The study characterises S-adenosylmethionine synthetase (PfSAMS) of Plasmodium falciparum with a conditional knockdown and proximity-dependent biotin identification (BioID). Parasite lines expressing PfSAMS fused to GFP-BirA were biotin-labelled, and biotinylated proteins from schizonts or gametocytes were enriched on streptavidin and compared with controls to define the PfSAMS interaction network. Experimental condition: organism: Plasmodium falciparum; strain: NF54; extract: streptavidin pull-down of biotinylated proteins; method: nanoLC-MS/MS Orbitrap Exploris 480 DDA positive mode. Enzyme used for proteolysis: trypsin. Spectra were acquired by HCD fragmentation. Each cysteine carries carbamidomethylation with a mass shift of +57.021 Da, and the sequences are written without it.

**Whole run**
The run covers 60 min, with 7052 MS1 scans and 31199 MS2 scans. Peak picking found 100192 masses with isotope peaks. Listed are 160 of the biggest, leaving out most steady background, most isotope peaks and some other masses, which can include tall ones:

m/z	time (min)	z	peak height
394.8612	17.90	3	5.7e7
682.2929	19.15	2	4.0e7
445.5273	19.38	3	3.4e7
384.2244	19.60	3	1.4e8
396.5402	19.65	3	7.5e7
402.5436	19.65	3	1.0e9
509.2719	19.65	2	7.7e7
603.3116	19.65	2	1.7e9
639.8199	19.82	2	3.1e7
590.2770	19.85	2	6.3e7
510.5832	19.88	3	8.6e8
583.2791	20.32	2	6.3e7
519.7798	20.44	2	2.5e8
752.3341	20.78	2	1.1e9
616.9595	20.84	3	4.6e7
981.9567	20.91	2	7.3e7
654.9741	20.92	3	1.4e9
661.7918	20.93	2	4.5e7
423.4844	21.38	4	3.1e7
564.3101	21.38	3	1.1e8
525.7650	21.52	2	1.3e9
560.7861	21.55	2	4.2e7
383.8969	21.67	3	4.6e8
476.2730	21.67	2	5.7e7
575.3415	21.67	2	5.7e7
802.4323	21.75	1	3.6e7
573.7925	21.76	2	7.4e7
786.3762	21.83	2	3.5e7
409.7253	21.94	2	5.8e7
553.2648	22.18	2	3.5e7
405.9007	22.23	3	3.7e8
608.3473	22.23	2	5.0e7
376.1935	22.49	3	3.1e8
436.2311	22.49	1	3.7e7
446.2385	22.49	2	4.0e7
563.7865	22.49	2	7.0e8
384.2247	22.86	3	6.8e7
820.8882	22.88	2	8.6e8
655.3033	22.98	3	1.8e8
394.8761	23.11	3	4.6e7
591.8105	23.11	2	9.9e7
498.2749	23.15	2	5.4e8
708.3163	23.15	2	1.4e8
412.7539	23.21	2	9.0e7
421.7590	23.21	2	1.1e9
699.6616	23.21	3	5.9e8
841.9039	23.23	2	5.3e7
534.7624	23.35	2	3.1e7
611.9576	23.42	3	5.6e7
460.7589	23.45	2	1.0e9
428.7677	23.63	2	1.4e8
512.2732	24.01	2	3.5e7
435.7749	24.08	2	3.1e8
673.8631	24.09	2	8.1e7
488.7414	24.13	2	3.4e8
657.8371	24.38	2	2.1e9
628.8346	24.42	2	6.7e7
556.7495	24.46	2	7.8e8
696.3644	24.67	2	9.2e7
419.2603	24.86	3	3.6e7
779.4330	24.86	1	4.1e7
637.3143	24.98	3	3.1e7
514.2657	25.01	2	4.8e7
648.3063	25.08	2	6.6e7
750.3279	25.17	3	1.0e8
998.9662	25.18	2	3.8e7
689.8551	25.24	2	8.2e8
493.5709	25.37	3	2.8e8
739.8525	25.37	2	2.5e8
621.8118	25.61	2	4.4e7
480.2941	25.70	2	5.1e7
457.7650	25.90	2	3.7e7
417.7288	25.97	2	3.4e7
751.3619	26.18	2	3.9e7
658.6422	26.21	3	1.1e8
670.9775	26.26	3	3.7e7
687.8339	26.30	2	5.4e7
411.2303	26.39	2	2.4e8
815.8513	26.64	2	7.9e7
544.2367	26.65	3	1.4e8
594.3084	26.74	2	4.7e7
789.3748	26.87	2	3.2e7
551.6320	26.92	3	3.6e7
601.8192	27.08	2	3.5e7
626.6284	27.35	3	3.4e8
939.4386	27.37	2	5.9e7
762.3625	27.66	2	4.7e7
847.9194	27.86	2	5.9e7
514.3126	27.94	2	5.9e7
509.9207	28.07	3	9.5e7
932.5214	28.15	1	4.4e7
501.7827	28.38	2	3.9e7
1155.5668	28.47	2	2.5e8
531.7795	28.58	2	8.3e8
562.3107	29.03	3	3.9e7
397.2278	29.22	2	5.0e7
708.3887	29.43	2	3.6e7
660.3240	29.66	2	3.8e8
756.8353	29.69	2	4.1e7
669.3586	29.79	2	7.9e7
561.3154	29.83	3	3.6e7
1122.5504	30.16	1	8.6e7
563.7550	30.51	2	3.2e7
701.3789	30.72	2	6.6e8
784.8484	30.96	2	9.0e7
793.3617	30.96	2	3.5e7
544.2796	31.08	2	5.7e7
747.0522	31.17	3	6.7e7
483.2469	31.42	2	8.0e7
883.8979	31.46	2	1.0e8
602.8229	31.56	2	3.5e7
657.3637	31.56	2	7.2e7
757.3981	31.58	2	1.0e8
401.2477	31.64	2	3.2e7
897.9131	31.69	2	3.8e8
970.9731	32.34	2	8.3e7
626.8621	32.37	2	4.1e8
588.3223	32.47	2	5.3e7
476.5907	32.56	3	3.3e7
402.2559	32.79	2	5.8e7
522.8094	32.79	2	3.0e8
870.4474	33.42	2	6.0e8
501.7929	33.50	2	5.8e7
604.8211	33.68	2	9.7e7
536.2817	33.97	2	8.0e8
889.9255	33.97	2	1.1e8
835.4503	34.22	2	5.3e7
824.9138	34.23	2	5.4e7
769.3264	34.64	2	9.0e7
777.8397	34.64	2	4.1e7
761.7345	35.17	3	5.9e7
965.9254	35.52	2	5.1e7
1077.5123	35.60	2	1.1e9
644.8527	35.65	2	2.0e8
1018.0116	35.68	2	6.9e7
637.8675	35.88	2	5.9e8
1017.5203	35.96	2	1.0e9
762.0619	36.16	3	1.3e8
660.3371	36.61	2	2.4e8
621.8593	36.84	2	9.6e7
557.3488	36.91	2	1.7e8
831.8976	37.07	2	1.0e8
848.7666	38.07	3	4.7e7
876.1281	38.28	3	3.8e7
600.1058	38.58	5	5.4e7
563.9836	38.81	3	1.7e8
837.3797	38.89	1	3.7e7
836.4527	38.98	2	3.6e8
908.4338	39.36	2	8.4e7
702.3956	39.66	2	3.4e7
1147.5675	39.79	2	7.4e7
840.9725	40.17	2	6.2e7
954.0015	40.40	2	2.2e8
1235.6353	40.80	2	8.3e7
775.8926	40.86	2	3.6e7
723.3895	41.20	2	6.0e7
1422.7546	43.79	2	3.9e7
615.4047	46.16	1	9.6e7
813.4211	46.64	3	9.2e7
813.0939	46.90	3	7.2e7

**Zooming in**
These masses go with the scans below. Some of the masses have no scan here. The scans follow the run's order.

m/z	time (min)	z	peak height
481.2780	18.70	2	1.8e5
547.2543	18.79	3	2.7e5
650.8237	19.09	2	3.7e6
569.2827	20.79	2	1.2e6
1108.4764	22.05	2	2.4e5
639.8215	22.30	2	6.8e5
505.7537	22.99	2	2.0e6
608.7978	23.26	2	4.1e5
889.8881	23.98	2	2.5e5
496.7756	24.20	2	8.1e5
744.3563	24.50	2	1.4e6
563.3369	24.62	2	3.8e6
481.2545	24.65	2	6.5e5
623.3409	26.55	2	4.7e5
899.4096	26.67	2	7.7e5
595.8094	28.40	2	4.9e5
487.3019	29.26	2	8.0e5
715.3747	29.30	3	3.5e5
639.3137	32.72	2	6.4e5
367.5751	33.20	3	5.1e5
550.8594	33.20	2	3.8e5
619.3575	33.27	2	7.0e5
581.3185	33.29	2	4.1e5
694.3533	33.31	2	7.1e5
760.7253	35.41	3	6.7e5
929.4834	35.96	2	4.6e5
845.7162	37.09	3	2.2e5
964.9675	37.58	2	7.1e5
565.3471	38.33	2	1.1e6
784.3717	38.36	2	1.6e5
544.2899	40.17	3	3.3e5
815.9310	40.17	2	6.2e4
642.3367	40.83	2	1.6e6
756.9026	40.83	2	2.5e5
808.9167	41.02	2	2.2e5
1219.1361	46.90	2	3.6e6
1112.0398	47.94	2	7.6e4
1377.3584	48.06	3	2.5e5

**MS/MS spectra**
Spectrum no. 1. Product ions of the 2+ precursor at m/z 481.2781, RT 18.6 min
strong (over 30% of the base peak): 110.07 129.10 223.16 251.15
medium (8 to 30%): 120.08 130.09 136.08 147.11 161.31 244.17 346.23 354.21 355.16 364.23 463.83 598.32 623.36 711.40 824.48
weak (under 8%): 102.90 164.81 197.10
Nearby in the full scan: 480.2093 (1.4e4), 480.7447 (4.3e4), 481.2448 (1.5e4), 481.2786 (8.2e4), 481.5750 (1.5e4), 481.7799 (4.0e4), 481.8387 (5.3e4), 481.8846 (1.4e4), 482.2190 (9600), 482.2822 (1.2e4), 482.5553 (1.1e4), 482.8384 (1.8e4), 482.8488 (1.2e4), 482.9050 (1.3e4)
Assignment: HLLPEQPK
Estimated confidence: 99%
Peak annotations: 110.07 Imm-H | 129.10 y1-H2O | 130.09 y1-NH3 | 147.11 y1 | 223.16 a2 | 244.17 y2 | 251.15 b2 | 346.23 b3-H2O | 354.21 y3-H2O | 355.16 internal PEQ | 364.23 b3 | 598.32 y5 | 711.40 y6 | 824.48 y7

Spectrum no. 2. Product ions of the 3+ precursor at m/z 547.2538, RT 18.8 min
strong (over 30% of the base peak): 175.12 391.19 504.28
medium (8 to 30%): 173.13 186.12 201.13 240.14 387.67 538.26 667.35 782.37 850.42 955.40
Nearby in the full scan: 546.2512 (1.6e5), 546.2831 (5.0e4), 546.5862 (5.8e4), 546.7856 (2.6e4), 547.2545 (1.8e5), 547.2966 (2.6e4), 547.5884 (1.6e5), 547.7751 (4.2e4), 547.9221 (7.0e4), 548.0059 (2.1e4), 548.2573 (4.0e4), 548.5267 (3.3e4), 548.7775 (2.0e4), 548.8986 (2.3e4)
Assignment: EEIKQDDDYISER
Estimated confidence: 90%
Peak annotations: 173.13 internal IS-CO | 175.12 y1 | 201.13 internal IS | 391.19 y3 | 504.28 y4 | 667.35 y5 | 782.37 y6 | 955.40 b8-H2O

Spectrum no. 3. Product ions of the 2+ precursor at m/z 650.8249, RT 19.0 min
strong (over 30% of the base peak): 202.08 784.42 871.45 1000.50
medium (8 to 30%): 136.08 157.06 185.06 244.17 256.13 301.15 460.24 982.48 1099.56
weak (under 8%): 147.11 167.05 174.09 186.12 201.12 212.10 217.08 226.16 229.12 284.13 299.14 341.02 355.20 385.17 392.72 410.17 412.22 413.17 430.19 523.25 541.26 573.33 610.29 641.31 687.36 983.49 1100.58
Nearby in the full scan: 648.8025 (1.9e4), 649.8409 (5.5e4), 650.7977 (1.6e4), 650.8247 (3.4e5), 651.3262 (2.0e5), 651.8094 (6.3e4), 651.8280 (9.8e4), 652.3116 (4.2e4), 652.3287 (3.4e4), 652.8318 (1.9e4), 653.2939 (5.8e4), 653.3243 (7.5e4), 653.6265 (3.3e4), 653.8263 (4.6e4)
Assignment: SNVESPNISEPK
Estimated confidence: 99%
Peak annotations: 147.11 y1 | 174.09 a2 | 185.06 b2-NH3 | 201.12 internal IS | 202.08 b2 | 212.10 internal PN | 217.08 internal ES | 226.16 y2-H2O | 229.12 internal VE | 244.17 y2 | 284.13 b3-NH3 | 299.14 internal SPN | 301.15 b3 | 355.20 y3-H2O | 392.72 y7²⁺ | 412.22 internal SPNI | 413.17 b4-NH3 | 430.19 b4 | 460.24 y4 | 541.26 internal PNISE | 573.33 y5 | 687.36 y6 | 784.42 y7 | 871.45 y8 | 982.48 y9-H2O | 1000.50 y9 | 1099.56 y10

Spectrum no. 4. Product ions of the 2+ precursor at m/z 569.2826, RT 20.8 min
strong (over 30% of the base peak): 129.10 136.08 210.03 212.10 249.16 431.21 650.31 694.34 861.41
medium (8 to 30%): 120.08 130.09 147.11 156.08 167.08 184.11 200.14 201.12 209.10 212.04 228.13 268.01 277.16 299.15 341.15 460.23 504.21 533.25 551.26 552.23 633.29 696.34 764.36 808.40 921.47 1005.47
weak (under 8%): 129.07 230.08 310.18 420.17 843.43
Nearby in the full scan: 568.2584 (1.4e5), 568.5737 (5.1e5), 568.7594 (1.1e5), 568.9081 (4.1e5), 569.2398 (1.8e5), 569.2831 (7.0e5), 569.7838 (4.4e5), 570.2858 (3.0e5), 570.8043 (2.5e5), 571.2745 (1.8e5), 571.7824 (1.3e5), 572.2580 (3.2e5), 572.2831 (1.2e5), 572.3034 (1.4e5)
Assignment: LYPNPNEYK
Estimated confidence: 99%
Peak annotations: 129.10 y1-H2O | 130.09 y1-NH3 | 136.08 Imm-Y | 147.11 y1 | 184.11 internal PN-CO | 212.10 internal PN | 249.16 a2 | 277.16 b2 | 310.18 y2 | 341.15 internal PNE | 431.21 y7²⁺ | 504.21 internal PNEY | 633.29 y5-NH3 | 650.31 y5 | 764.36 y6 | 861.41 y7

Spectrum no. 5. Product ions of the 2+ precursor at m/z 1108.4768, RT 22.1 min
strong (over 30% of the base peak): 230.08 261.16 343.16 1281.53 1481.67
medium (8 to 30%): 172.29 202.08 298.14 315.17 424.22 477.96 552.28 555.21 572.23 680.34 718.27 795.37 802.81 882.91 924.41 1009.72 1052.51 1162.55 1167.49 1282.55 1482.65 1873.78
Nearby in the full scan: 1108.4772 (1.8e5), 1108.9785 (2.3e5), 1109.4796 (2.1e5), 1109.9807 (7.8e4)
Assignment: DNINDYSLNDQEDQQYNK
Estimated confidence: 99%
Peak annotations: 202.08 a2 | 230.08 b2 | 261.16 y2 | 315.17 a3 | 343.16 b3 | 424.22 y3 | 552.28 y4 | 555.21 b5-NH3 | 572.23 b5 | 680.34 y5 | 718.27 b6-NH3 | 795.37 y6 | 924.41 y7 | 1167.49 y9 | 1281.53 y10 | 1481.67 y12 | 1873.78 y15

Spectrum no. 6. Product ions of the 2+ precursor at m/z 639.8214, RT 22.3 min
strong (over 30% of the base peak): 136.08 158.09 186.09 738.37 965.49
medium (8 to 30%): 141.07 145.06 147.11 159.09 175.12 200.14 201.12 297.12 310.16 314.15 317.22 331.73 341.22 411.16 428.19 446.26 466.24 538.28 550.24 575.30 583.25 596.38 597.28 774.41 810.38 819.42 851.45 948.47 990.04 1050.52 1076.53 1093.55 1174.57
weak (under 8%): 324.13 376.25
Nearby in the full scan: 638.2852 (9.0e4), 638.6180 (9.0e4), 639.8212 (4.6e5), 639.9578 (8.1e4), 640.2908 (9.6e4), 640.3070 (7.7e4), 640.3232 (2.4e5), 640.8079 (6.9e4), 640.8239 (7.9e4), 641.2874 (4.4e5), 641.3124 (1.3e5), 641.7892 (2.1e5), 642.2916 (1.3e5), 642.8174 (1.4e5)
Assignment: NAQNIYEEGLK
Estimated confidence: 99%
Peak annotations: 136.08 Imm-Y | 147.11 y1 | 158.09 a2 | 186.09 b2 | 297.12 b3-NH3 | 314.15 b3 | 317.22 y3 | 411.16 b4-NH3 | 428.19 b4 | 446.26 y4 | 538.28 y9-H2O²⁺ | 575.30 y5 | 738.37 y6 | 851.45 y7 | 948.47 y8-NH3 | 965.49 y8 | 1076.53 y9-NH3 | 1093.55 y9

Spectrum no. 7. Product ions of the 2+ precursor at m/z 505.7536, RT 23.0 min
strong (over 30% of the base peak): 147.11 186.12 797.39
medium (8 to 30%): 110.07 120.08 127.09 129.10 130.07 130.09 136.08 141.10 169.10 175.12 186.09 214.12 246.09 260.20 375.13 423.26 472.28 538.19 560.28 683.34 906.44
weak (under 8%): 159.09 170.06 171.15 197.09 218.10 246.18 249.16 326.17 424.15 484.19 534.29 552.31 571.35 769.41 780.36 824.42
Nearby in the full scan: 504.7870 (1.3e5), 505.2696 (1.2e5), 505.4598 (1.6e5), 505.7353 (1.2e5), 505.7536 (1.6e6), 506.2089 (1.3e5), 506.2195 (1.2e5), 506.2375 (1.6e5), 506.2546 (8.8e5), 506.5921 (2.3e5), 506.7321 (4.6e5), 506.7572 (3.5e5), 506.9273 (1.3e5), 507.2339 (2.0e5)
Assignment: NVNMEYIK
Estimated confidence: 99%
Peak annotations: 129.10 y1-H2O | 130.09 y1-NH3 | 136.08 Imm-Y | 147.11 y1 | 186.12 a2 | 197.09 b2-NH3 | 214.12 b2 | 218.10 internal NM-CO | 246.09 internal NM | 260.20 y2 | 375.13 internal NME | 423.26 y3 | 424.15 internal MEY | 538.19 internal NMEY | 552.31 y4 | 683.34 y5 | 780.36 y6-NH3 | 797.39 y6

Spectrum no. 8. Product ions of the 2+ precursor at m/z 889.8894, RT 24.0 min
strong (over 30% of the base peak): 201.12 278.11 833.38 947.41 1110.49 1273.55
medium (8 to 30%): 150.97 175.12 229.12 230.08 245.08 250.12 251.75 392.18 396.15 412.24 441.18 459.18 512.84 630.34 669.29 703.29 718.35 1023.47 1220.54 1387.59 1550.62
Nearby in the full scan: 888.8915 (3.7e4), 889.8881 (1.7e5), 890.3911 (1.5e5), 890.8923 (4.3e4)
Assignment: DIYNYYNDENNSVR
Estimated confidence: 99%
Peak annotations: 175.12 y1 | 201.12 a2 | 229.12 b2 | 230.08 internal ND | 245.08 internal DE | 250.12 internal YN-CO | 278.11 internal YN | 392.18 b3 | 441.18 internal YNY | 669.29 b5 | 718.35 y6 | 833.38 y7 | 947.41 y8 | 1110.49 y9 | 1273.55 y10 | 1387.59 y11

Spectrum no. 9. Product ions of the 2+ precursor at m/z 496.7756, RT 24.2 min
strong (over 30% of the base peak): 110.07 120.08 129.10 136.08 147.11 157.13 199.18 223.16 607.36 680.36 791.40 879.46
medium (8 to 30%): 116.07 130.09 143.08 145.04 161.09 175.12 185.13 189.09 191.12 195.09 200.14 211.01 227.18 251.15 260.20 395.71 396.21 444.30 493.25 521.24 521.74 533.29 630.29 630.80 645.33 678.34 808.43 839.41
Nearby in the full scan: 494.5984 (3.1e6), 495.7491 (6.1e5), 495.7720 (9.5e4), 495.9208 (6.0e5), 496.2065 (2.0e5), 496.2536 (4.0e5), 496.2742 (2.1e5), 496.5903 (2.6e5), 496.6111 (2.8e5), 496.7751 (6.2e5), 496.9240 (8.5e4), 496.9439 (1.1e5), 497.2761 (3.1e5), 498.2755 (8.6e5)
Assignment: IAQFGDTLK
Estimated confidence: 99%
Peak annotations: 120.08 Imm-F | 129.10 y1-H2O | 130.09 y1-NH3 | 147.11 y1 | 157.13 a2 | 185.13 b2 | 260.20 y2 | 395.71 y7-H2O²⁺ | 533.29 y5 | 680.36 y6 | 808.43 y7 | 879.46 y8

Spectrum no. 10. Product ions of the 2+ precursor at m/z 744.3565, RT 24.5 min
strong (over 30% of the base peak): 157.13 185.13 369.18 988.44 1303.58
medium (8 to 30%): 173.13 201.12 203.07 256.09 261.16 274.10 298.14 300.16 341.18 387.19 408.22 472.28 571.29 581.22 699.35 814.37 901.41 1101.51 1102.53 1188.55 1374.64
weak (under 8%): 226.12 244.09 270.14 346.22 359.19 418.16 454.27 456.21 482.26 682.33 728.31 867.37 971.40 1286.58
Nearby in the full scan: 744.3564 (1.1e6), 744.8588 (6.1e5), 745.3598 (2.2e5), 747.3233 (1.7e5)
Assignment: no confident match

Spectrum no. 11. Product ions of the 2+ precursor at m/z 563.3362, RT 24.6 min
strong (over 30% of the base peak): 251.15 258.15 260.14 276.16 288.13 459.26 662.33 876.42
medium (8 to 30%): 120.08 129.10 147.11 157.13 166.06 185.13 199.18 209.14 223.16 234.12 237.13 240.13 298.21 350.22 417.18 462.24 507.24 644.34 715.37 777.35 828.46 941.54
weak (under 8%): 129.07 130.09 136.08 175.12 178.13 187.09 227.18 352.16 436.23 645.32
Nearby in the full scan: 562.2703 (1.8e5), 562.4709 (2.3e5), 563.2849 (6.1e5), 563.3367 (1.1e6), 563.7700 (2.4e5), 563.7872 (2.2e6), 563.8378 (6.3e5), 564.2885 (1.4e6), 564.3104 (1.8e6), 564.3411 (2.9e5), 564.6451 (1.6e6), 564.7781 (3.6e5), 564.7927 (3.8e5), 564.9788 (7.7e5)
Assignment: AILLAGQPGTGK
Estimated confidence: 99%
Peak annotations: 129.10 y1-H2O | 130.09 y1-NH3 | 147.11 y1 | 157.13 a2 | 185.13 b2 | 298.21 b3 | 459.26 y5 | 644.34 y7 | 715.37 y8 | 828.46 y9 | 941.54 y10
Probably mixed in: LHVDPENFR (2+, m/z 563.79): 175.12 y1 | 251.15 b2 | 350.22 b3 | 436.23 y3 | 662.33 y5 | 777.35 y6 | 876.42 y7

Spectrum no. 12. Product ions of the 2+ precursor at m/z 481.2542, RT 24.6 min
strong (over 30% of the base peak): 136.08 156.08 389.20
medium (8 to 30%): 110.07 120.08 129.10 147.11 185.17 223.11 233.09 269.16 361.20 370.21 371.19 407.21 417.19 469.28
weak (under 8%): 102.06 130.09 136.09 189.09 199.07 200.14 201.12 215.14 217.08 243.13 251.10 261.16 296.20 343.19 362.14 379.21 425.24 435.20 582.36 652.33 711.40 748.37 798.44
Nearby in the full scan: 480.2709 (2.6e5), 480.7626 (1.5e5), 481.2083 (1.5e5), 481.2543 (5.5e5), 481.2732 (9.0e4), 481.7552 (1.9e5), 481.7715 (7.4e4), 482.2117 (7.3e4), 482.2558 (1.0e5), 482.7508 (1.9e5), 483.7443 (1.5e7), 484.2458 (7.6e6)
Assignment: YSEIVTIH
Estimated confidence: 99%
Peak annotations: 102.06 Imm-E | 110.07 Imm-H | 136.08 Imm-Y | 156.08 y1 | 189.09 internal SE-CO | 199.07 internal SE-H2O | 201.12 internal VT | 215.14 internal TI | 217.08 internal SE | 223.11 a2 | 233.09 b2-H2O | 243.13 internal EI | 251.10 b2 | 269.16 y2 | 362.14 b3-H2O | 370.21 y3 | 469.28 y4 | 582.36 y5 | 711.40 y6 | 798.44 y7

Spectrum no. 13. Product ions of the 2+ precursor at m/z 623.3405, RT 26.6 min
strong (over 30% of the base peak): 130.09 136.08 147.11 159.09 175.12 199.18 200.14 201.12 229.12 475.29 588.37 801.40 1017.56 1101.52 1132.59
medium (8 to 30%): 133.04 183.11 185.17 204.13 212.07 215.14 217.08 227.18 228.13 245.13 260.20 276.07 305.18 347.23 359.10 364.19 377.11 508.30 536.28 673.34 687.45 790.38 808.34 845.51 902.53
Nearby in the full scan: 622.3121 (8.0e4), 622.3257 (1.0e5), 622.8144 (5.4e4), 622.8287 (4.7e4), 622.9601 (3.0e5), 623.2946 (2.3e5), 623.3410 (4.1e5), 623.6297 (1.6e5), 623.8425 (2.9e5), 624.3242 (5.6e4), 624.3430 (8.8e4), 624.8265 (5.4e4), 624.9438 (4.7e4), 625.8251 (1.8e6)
Assignment: none found

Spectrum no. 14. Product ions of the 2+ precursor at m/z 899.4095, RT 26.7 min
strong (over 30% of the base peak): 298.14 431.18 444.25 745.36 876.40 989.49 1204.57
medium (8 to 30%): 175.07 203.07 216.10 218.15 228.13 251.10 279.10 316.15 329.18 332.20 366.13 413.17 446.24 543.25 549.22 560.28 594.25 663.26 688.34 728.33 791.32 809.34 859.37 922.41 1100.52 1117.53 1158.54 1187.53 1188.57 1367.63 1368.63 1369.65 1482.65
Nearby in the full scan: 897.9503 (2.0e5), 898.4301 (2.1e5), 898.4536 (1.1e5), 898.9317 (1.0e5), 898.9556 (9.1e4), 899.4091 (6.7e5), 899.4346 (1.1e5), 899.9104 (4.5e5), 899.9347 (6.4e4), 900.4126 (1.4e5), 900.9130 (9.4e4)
Assignment: DSIDYSQLMGQNNNAK
Estimated confidence: 99%
Peak annotations: 175.07 a2 | 203.07 b2 | 216.10 internal SQ | 218.15 y2 | 251.10 internal YS | 279.10 internal DY | 298.14 b3-H2O | 316.15 b3 | 329.18 internal SQL | 332.20 y3 | 366.13 internal DYS | 413.17 b4-H2O | 431.18 b4 | 446.24 y4 | 543.25 y5-NH3 | 560.28 y5 | 594.25 b5 | 663.26 b6-H2O | 688.34 y6 | 728.33 y7-NH3 | 745.36 y7 | 791.32 b7-H2O | 809.34 b7 | 859.37 y8-NH3 | 876.40 y8 | 922.41 b8 | 989.49 y9 | 1100.52 y10-NH3 | 1117.53 y10 | 1187.53 y11-NH3 | 1204.57 y11 | 1367.63 y12 | 1368.63 y12 iso1 | 1482.65 y13

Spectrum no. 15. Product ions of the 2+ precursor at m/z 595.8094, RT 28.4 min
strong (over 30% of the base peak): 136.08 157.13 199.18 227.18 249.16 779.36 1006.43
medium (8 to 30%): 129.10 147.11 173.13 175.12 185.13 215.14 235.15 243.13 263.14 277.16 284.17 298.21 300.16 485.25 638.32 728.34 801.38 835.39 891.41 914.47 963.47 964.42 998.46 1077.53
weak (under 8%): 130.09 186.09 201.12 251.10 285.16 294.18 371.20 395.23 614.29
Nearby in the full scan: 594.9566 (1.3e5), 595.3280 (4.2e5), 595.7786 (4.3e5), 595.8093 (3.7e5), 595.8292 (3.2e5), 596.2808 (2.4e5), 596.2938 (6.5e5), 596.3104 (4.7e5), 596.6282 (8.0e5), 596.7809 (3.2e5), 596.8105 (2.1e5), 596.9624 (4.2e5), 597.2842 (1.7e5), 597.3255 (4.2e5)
Assignment: IYIYDQTFK
Estimated confidence: 99%
Peak annotations: 129.10 y1-H2O | 130.09 y1-NH3 | 136.08 Imm-Y | 147.11 y1 | 249.16 a2 | 277.16 b2 | 294.18 y2 | 395.23 y3 | 638.32 y5 | 779.36 b6-NH3 | 801.38 y6 | 914.47 y7 | 1077.53 y8

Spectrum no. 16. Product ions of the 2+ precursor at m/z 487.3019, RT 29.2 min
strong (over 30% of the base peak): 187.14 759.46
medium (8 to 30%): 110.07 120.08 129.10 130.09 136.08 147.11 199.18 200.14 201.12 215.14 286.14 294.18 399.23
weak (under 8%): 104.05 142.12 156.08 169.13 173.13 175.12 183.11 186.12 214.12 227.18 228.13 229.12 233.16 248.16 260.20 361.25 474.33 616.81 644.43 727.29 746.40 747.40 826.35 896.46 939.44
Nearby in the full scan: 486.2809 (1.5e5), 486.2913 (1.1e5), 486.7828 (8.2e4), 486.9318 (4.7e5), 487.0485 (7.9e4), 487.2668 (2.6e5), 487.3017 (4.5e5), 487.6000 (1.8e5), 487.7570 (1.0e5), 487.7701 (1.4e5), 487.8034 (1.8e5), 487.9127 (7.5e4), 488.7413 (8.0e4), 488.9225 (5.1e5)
Assignment: TIDGIILTK
Estimated confidence: 99%
Peak annotations: 129.10 y1-H2O | 130.09 y1-NH3 | 147.11 y1 | 187.14 a2 | 199.18 internal II-CO | 201.12 internal ID-CO | 215.14 b2 | 227.18 internal II | 229.12 internal ID | 248.16 y2 | 286.14 internal IDG | 361.25 y3 | 399.23 internal IDGI | 474.33 y4 | 644.43 y6 | 759.46 y7

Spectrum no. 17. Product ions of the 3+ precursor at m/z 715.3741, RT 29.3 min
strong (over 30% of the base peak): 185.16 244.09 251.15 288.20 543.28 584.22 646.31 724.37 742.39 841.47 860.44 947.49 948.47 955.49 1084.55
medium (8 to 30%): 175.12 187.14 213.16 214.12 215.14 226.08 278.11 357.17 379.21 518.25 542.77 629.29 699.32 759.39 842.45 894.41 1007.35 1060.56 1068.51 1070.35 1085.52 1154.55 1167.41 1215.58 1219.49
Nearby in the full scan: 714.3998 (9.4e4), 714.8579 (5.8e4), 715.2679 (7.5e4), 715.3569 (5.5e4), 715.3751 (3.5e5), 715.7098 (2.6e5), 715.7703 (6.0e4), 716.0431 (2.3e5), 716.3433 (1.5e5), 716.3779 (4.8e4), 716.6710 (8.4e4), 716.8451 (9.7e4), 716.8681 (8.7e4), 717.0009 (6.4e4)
Assignment: LHQLSYVNELSTLQNEQK
Estimated confidence: 99%
Peak annotations: 187.14 internal TL-CO | 214.12 internal VN | 215.14 internal TL | 226.08 internal NE-H2O | 244.09 internal NE | 251.15 b2 | 357.17 internal NEL | 379.21 b3 | 518.25 y4 | 542.77 b9²⁺ | 543.28 b9²⁺ iso1 | 629.29 y5-NH3 | 646.31 y5 | 724.37 b6-H2O | 742.39 b6 | 759.39 y6 | 841.47 b7 | 860.44 y7 | 947.49 y8 | 955.49 b8 | 1060.56 y9 | 1084.55 b9

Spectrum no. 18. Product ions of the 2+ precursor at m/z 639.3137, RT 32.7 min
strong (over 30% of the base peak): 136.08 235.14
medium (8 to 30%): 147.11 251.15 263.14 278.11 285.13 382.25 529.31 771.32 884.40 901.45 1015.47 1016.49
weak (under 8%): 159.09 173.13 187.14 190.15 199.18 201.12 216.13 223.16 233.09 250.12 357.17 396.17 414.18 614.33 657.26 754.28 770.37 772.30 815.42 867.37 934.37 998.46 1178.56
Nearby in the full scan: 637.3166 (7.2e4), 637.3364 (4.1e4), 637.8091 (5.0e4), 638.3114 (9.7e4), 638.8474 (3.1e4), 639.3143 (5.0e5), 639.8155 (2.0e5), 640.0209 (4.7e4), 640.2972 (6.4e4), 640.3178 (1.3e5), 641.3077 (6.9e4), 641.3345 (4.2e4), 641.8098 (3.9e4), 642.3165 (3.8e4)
Assignment: VYNNEEFHIL
Estimated confidence: 99%
Peak annotations: 136.08 Imm-Y | 223.16 internal HI-CO | 235.14 a2 | 251.15 internal HI | 263.14 b2 | 278.11 internal YN | 285.13 internal FH | 382.25 y3 | 414.18 internal EFH | 529.31 y4 | 884.40 y7-NH3 | 901.45 y7 | 998.46 y8-NH3 | 1015.47 y8 | 1178.56 y9

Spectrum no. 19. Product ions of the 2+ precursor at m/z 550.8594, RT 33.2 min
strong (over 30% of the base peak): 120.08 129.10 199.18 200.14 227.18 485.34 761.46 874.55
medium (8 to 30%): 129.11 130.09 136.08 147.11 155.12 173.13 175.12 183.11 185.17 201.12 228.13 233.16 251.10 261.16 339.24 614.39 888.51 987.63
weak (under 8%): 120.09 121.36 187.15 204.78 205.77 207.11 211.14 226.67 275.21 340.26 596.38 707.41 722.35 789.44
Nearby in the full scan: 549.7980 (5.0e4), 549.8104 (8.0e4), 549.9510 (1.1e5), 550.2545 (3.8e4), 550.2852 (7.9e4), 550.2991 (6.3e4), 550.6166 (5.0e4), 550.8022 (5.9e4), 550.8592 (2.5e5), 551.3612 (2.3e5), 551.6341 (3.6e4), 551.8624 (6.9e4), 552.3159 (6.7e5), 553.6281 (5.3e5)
Assignment: LLLFEPLKK
Estimated confidence: 99%
Peak annotations: 120.08 Imm-F | 129.10 y1-H2O | 130.09 y1-NH3 | 147.11 y1 | 199.18 a2 | 211.14 internal PL | 227.18 b2 | 233.16 internal LF-CO | 261.16 internal LF | 275.21 y2 | 339.24 internal PLK | 340.26 b3 | 485.34 y4 | 596.38 y5-H2O | 614.39 y5 | 761.46 y6 | 874.55 y7 | 987.63 y8

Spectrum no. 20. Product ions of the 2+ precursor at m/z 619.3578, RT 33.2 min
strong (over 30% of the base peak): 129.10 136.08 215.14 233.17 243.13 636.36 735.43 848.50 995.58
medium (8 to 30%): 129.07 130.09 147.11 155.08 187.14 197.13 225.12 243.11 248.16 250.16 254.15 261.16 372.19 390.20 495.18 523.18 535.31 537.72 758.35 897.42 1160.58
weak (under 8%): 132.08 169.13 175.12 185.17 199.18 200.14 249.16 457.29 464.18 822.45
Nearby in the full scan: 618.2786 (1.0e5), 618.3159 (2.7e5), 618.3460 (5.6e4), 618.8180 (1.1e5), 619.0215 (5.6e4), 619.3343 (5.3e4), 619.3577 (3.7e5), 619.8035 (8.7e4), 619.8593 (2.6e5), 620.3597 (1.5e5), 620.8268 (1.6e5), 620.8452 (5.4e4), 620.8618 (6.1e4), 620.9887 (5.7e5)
Assignment: EIFIVTSSLTK
Estimated confidence: 99%
Peak annotations: 129.10 y1-H2O | 130.09 y1-NH3 | 147.11 y1 | 215.14 a2 | 225.12 b2-H2O | 233.17 internal IF-CO | 243.13 b2 | 248.16 y2 | 261.16 internal IF | 372.19 b3-H2O | 390.20 b3 | 535.31 y5 | 636.36 y6 | 735.43 y7 | 848.50 y8 | 995.58 y9

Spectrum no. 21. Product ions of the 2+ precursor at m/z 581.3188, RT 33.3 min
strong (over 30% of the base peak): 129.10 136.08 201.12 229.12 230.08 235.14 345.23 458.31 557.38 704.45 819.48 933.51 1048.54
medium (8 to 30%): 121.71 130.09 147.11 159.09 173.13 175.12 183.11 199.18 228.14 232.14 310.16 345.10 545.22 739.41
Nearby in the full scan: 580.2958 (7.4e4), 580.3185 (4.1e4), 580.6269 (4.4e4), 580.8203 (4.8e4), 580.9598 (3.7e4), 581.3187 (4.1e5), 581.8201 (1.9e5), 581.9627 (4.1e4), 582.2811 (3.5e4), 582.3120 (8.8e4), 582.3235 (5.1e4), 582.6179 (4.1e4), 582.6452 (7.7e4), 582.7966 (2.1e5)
Assignment: IDNDFVLLGR
Estimated confidence: 99%
Peak annotations: 175.12 y1 | 201.12 a2 | 229.12 b2 | 230.08 internal DN | 232.14 y2 | 345.23 y3 | 458.31 y4 | 557.38 y5 | 704.45 y6 | 819.48 y7 | 933.51 y8 | 1048.54 y9

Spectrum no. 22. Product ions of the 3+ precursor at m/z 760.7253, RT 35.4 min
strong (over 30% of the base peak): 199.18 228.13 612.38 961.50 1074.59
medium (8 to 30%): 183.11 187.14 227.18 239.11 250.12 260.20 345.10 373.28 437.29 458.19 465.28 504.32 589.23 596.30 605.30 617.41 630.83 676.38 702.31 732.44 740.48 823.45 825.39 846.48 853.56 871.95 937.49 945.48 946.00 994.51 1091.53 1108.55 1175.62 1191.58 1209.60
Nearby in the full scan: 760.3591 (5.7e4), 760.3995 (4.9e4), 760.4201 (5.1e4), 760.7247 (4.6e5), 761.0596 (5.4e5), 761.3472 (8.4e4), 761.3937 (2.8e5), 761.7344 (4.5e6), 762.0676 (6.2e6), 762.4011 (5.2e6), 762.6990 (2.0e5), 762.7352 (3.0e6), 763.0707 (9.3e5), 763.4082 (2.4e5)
Assignment: INYFSDDNTEDIIKPLNLR
Estimated confidence: 90%
Peak annotations: 228.13 b2 | 612.38 y5 | 740.48 y6 | 853.56 y7 | 871.95 y15²⁺ | 945.48 y16²⁺

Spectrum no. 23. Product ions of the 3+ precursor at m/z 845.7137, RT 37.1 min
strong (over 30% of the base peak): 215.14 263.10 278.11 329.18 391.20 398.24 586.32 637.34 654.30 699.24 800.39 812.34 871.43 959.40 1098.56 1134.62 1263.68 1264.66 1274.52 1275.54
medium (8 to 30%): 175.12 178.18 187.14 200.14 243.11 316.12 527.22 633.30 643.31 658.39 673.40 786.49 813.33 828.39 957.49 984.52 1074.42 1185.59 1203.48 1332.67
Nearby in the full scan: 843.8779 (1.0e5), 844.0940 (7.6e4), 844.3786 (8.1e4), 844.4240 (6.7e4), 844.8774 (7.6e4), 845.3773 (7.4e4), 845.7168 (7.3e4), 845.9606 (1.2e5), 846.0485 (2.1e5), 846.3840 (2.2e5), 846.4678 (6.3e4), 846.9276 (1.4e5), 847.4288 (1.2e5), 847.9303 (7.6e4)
Assignment: MHNSDNLFDEAYNLAYTQNFK
Estimated confidence: 99%
Peak annotations: 243.11 internal QN | 263.10 internal FD | 278.11 internal YN | 316.12 internal DEA | 391.20 y3-NH3 | 637.34 y5 | 699.24 b6 | 800.39 y6 | 812.34 b7 | 871.43 y7 | 959.40 b8 | 984.52 y8 | 1074.42 b9 | 1098.56 y9 | 1203.48 b10 | 1274.52 b11 | 1332.67 y11

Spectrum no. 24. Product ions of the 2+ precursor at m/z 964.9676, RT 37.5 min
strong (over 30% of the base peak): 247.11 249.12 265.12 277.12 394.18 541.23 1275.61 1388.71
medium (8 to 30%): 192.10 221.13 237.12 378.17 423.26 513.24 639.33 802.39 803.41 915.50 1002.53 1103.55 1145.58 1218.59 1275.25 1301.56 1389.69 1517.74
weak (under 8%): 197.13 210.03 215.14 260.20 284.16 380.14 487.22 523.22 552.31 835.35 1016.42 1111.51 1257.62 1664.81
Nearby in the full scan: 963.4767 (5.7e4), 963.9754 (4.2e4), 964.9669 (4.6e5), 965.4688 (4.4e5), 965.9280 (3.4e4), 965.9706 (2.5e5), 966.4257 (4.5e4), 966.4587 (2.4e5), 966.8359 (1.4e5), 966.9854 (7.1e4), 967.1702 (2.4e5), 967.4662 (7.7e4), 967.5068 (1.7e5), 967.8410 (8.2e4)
Assignment: YTFEIGDTSLYSEYIK
Estimated confidence: 99%
Peak annotations: 221.13 internal TF-CO | 237.12 a2 | 247.11 b2-H2O | 249.12 internal TF | 260.20 y2 | 265.12 b2 | 277.12 internal FE | 378.17 internal TFE | 380.14 internal YSE | 394.18 b3-H2O | 423.26 y3 | 513.24 a4 | 523.22 b4-H2O | 541.23 b4 | 552.31 y4 | 639.33 y5 | 802.39 y6 | 1002.53 y8 | 1103.55 y9 | 1218.59 y10 | 1257.62 y11-H2O | 1275.61 y11 | 1388.71 y12 | 1517.74 y13 | 1664.81 y14

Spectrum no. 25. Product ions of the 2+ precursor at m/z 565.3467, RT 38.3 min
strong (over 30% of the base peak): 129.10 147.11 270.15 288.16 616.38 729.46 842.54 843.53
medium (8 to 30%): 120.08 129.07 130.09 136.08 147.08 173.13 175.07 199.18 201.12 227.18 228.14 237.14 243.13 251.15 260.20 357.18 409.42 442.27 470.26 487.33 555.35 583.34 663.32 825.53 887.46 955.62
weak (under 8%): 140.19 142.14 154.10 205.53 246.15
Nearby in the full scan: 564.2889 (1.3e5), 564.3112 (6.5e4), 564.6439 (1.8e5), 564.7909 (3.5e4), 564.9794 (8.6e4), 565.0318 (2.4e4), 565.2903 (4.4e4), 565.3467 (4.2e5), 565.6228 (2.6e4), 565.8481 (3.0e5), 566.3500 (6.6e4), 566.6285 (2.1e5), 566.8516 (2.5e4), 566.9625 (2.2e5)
Assignment: SSIILENLLK
Estimated confidence: 99%
Peak annotations: 129.10 y1-H2O | 130.09 y1-NH3 | 147.08 a2 | 147.11 y1 | 173.13 internal SI-CO | 175.07 b2 | 199.18 internal II-CO | 201.12 internal SI | 227.18 internal II | 228.14 internal NL | 243.13 internal LE | 260.20 y2 | 270.15 b3-H2O | 288.16 b3 | 357.18 internal LEN | 470.26 internal ILEN | 487.33 y4 | 616.38 y5 | 729.46 y6 | 842.54 y7 | 955.62 y8

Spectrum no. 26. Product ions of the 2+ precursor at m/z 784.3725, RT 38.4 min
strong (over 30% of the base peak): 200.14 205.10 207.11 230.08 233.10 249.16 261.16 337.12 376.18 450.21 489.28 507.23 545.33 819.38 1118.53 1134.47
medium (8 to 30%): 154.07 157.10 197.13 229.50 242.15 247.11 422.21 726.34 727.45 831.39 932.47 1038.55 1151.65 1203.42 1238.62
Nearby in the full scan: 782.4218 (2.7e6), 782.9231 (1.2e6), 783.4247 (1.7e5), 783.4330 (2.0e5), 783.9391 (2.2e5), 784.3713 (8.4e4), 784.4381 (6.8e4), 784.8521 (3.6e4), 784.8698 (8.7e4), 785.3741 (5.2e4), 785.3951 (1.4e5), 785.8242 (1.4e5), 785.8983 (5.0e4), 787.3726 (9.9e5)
Assignment: (+42.01)-MYIGELSNEIDNK
Estimated confidence: 99%
Peak annotations: 230.08 internal DN | 261.16 y2 | 337.12 b2 | 376.18 y3 | 422.21 a3 | 450.21 b3 | 489.28 y4 | 507.23 b4 | 819.38 y7 | 932.47 y8 | 1118.53 y10

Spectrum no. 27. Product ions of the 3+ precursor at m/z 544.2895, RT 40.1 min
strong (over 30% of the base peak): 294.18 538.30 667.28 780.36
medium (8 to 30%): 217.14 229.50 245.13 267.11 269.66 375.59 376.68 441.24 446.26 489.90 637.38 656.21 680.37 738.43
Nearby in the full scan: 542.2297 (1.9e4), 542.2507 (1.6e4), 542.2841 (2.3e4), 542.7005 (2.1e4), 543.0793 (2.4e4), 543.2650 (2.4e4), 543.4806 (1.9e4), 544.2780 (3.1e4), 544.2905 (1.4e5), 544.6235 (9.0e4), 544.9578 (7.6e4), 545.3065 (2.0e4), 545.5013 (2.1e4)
Assignment: N(+0.98)GVEHEILTVPFFK
Estimated confidence: 85%
Peak annotations: 217.14 internal PF-CO | 245.13 internal PF | 269.66 y4²⁺ | 294.18 y2 | 441.24 y3 | 538.30 y4 | 637.38 y5 | 667.28 b6 | 680.37 y11²⁺ | 738.43 y6 | 780.36 b7

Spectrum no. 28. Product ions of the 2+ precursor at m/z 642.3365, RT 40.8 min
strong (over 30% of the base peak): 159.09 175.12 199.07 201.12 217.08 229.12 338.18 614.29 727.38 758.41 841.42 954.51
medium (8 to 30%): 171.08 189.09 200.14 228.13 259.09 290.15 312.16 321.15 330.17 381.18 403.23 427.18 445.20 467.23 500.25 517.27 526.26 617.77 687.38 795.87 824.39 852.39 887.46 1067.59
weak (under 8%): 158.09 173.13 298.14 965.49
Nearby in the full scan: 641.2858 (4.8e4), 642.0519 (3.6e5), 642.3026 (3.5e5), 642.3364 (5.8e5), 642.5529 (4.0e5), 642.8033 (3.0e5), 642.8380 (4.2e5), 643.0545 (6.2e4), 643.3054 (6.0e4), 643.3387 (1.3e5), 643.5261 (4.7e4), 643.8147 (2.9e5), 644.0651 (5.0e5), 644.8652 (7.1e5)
Assignment: ESILNLFEYR
Estimated confidence: 99%
Peak annotations: 158.09 y1-NH3 | 173.13 internal SI-CO | 175.12 y1 | 189.09 a2 | 199.07 b2-H2O | 200.14 internal LN-CO | 201.12 internal SI | 217.08 b2 | 228.13 internal LN | 312.16 b3-H2O | 321.15 y2-NH3 | 330.17 b3 | 338.18 y2 | 467.23 y3 | 614.29 y4 | 727.38 y5 | 824.39 y6-NH3 | 841.42 y6 | 954.51 y7 | 1067.59 y8

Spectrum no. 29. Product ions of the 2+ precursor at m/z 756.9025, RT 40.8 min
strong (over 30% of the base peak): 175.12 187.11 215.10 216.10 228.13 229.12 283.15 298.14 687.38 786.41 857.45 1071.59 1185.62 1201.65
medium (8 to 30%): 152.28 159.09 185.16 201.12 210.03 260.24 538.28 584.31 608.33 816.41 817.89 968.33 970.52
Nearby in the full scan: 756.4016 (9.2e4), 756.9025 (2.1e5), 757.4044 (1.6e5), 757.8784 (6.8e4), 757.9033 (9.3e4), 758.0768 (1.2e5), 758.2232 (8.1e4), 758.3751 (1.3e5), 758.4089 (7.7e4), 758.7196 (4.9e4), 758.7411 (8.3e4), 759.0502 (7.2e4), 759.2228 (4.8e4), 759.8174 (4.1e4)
Assignment: DVINTLATFYIDK
Estimated confidence: 99%
Peak annotations: 187.11 a2 | 201.12 internal ID-CO | 215.10 b2 | 216.10 internal NT | 228.13 internal IN | 229.12 internal ID | 538.28 y4 | 584.31 y10-H2O²⁺ | 786.41 y6 | 857.45 y7 | 970.52 y8 | 1071.59 y9 | 1185.62 y10

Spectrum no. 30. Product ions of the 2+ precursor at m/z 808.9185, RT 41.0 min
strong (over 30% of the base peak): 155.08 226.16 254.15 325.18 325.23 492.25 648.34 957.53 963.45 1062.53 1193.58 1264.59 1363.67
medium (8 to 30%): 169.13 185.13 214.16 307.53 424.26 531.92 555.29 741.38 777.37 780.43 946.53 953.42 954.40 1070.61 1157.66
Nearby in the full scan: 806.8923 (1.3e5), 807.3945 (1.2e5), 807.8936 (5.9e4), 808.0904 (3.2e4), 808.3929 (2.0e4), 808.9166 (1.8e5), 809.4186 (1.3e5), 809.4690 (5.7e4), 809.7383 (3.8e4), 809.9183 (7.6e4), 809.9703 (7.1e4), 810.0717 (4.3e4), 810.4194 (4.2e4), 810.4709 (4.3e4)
Assignment: GPVVAMVWEGVDMVK
Estimated confidence: 99%
Peak annotations: 155.08 b2 | 226.16 a3 | 254.15 b3 | 424.26 b5 | 492.25 y4 | 555.29 b6 | 648.34 y6 | 777.37 y7 | 963.45 y8 | 1062.53 y9 | 1193.58 y10 | 1264.59 y11 | 1363.67 y12

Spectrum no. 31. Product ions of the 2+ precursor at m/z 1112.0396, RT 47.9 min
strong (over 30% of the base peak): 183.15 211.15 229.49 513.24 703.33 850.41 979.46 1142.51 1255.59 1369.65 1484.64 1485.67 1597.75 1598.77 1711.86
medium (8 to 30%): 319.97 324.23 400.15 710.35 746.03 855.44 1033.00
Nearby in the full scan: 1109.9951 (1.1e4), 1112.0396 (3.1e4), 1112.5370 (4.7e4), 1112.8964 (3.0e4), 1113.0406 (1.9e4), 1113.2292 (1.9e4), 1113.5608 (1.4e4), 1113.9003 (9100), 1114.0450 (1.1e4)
Assignment: (+42.01)-MEPIIIDNLYEFGNEEVR
Estimated confidence: 99%
Peak annotations: 183.15 internal PI-CO | 211.15 internal PI | 324.23 internal PII | 400.15 b3 | 513.24 b4 | 703.33 y6 | 850.41 y7 | 979.46 y8 | 1142.51 y9 | 1255.59 y10 | 1369.65 y11 | 1484.64 y12 | 1597.75 y13

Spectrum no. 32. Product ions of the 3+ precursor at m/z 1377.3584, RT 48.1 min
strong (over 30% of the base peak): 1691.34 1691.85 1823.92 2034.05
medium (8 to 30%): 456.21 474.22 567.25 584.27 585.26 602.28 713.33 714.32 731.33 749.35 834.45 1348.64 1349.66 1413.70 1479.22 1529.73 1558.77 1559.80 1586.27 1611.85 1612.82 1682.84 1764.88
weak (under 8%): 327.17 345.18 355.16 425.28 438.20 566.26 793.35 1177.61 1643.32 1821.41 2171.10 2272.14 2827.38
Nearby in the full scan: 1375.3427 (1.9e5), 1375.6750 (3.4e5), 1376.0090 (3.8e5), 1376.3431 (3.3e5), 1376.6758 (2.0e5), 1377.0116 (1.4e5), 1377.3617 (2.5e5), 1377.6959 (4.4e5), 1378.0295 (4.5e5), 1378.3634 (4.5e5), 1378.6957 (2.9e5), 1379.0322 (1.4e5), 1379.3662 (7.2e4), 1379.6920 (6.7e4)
Assignment: N(+0.98)GSITQFPILTMPNDDITHPIPDLTGYITEGQIFVDR
Estimated confidence: 85%
Peak annotations: 355.16 b4-H2O | 425.28 internal PILT | 456.21 b5-H2O | 474.22 b5 | 584.27 b6-H2O | 585.26 b6-NH3 | 602.28 b6 | 731.33 b7-H2O | 749.35 b7 | 834.45 y7 | 1177.61 y10 | 1413.70 y25²⁺ | 1479.22 y26²⁺ | 1529.73 y27²⁺ | 1586.27 y28²⁺ | 1611.85 y14 | 1682.84 y30-NH3²⁺ | 1691.34 y30²⁺ | 1691.85 y30²⁺ iso1 | 1764.88 y31²⁺ | 1823.92 y16 | 2034.05 y18 | 2171.10 y19 | 2272.14 y20

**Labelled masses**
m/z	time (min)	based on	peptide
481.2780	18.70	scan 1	HLLPEQPK
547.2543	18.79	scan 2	EEIKQDDDYISER
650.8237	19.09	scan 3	SNVESPNISEPK
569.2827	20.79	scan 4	LYPNPNEYK
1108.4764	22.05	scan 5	DNINDYSLNDQEDQQYNK
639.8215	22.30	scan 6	NAQNIYEEGLK
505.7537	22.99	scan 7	NVNMEYIK
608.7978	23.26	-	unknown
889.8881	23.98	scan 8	DIYNYYNDENNSVR
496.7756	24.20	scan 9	IAQFGDTLK
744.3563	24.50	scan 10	unknown
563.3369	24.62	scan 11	AILLAGQPGTGK
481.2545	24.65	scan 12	YSEIVTIH
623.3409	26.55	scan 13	unknown
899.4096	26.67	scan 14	DSIDYSQLMGQNNNAK
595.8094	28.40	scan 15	IYIYDQTFK
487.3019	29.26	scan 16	TIDGIILTK
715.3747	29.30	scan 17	LHQLSYVNELSTLQNEQK
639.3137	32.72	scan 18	VYNNEEFHIL
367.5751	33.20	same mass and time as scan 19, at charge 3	LLLFEPLKK
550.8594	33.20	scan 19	LLLFEPLKK
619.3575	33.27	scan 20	EIFIVTSSLTK
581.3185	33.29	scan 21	IDNDFVLLGR
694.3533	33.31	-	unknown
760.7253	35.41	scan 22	INYFSDDNTEDIIKPLNLR
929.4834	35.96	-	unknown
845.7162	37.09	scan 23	MHNSDNLFDEAYNLAYTQNFK
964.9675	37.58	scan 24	YTFEIGDTSLYSEYIK
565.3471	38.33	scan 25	SSIILENLLK
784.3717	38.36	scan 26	(+42.01)-MYIGELSNEIDNK
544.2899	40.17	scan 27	N(+0.98)GVEHEILTVPFFK
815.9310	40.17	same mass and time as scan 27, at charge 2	N(+0.98)GVEHEILTVPFFK
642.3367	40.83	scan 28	ESILNLFEYR
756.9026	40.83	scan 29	DVINTLATFYIDK
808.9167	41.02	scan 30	GPVVAMVWEGVDMVK
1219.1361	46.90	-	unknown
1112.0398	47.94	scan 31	(+42.01)-MEPIIIDNLYEFGNEEVR
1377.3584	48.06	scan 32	N(+0.98)GSITQFPILTMPNDDITHPIPDLTGYITEGQIFVDR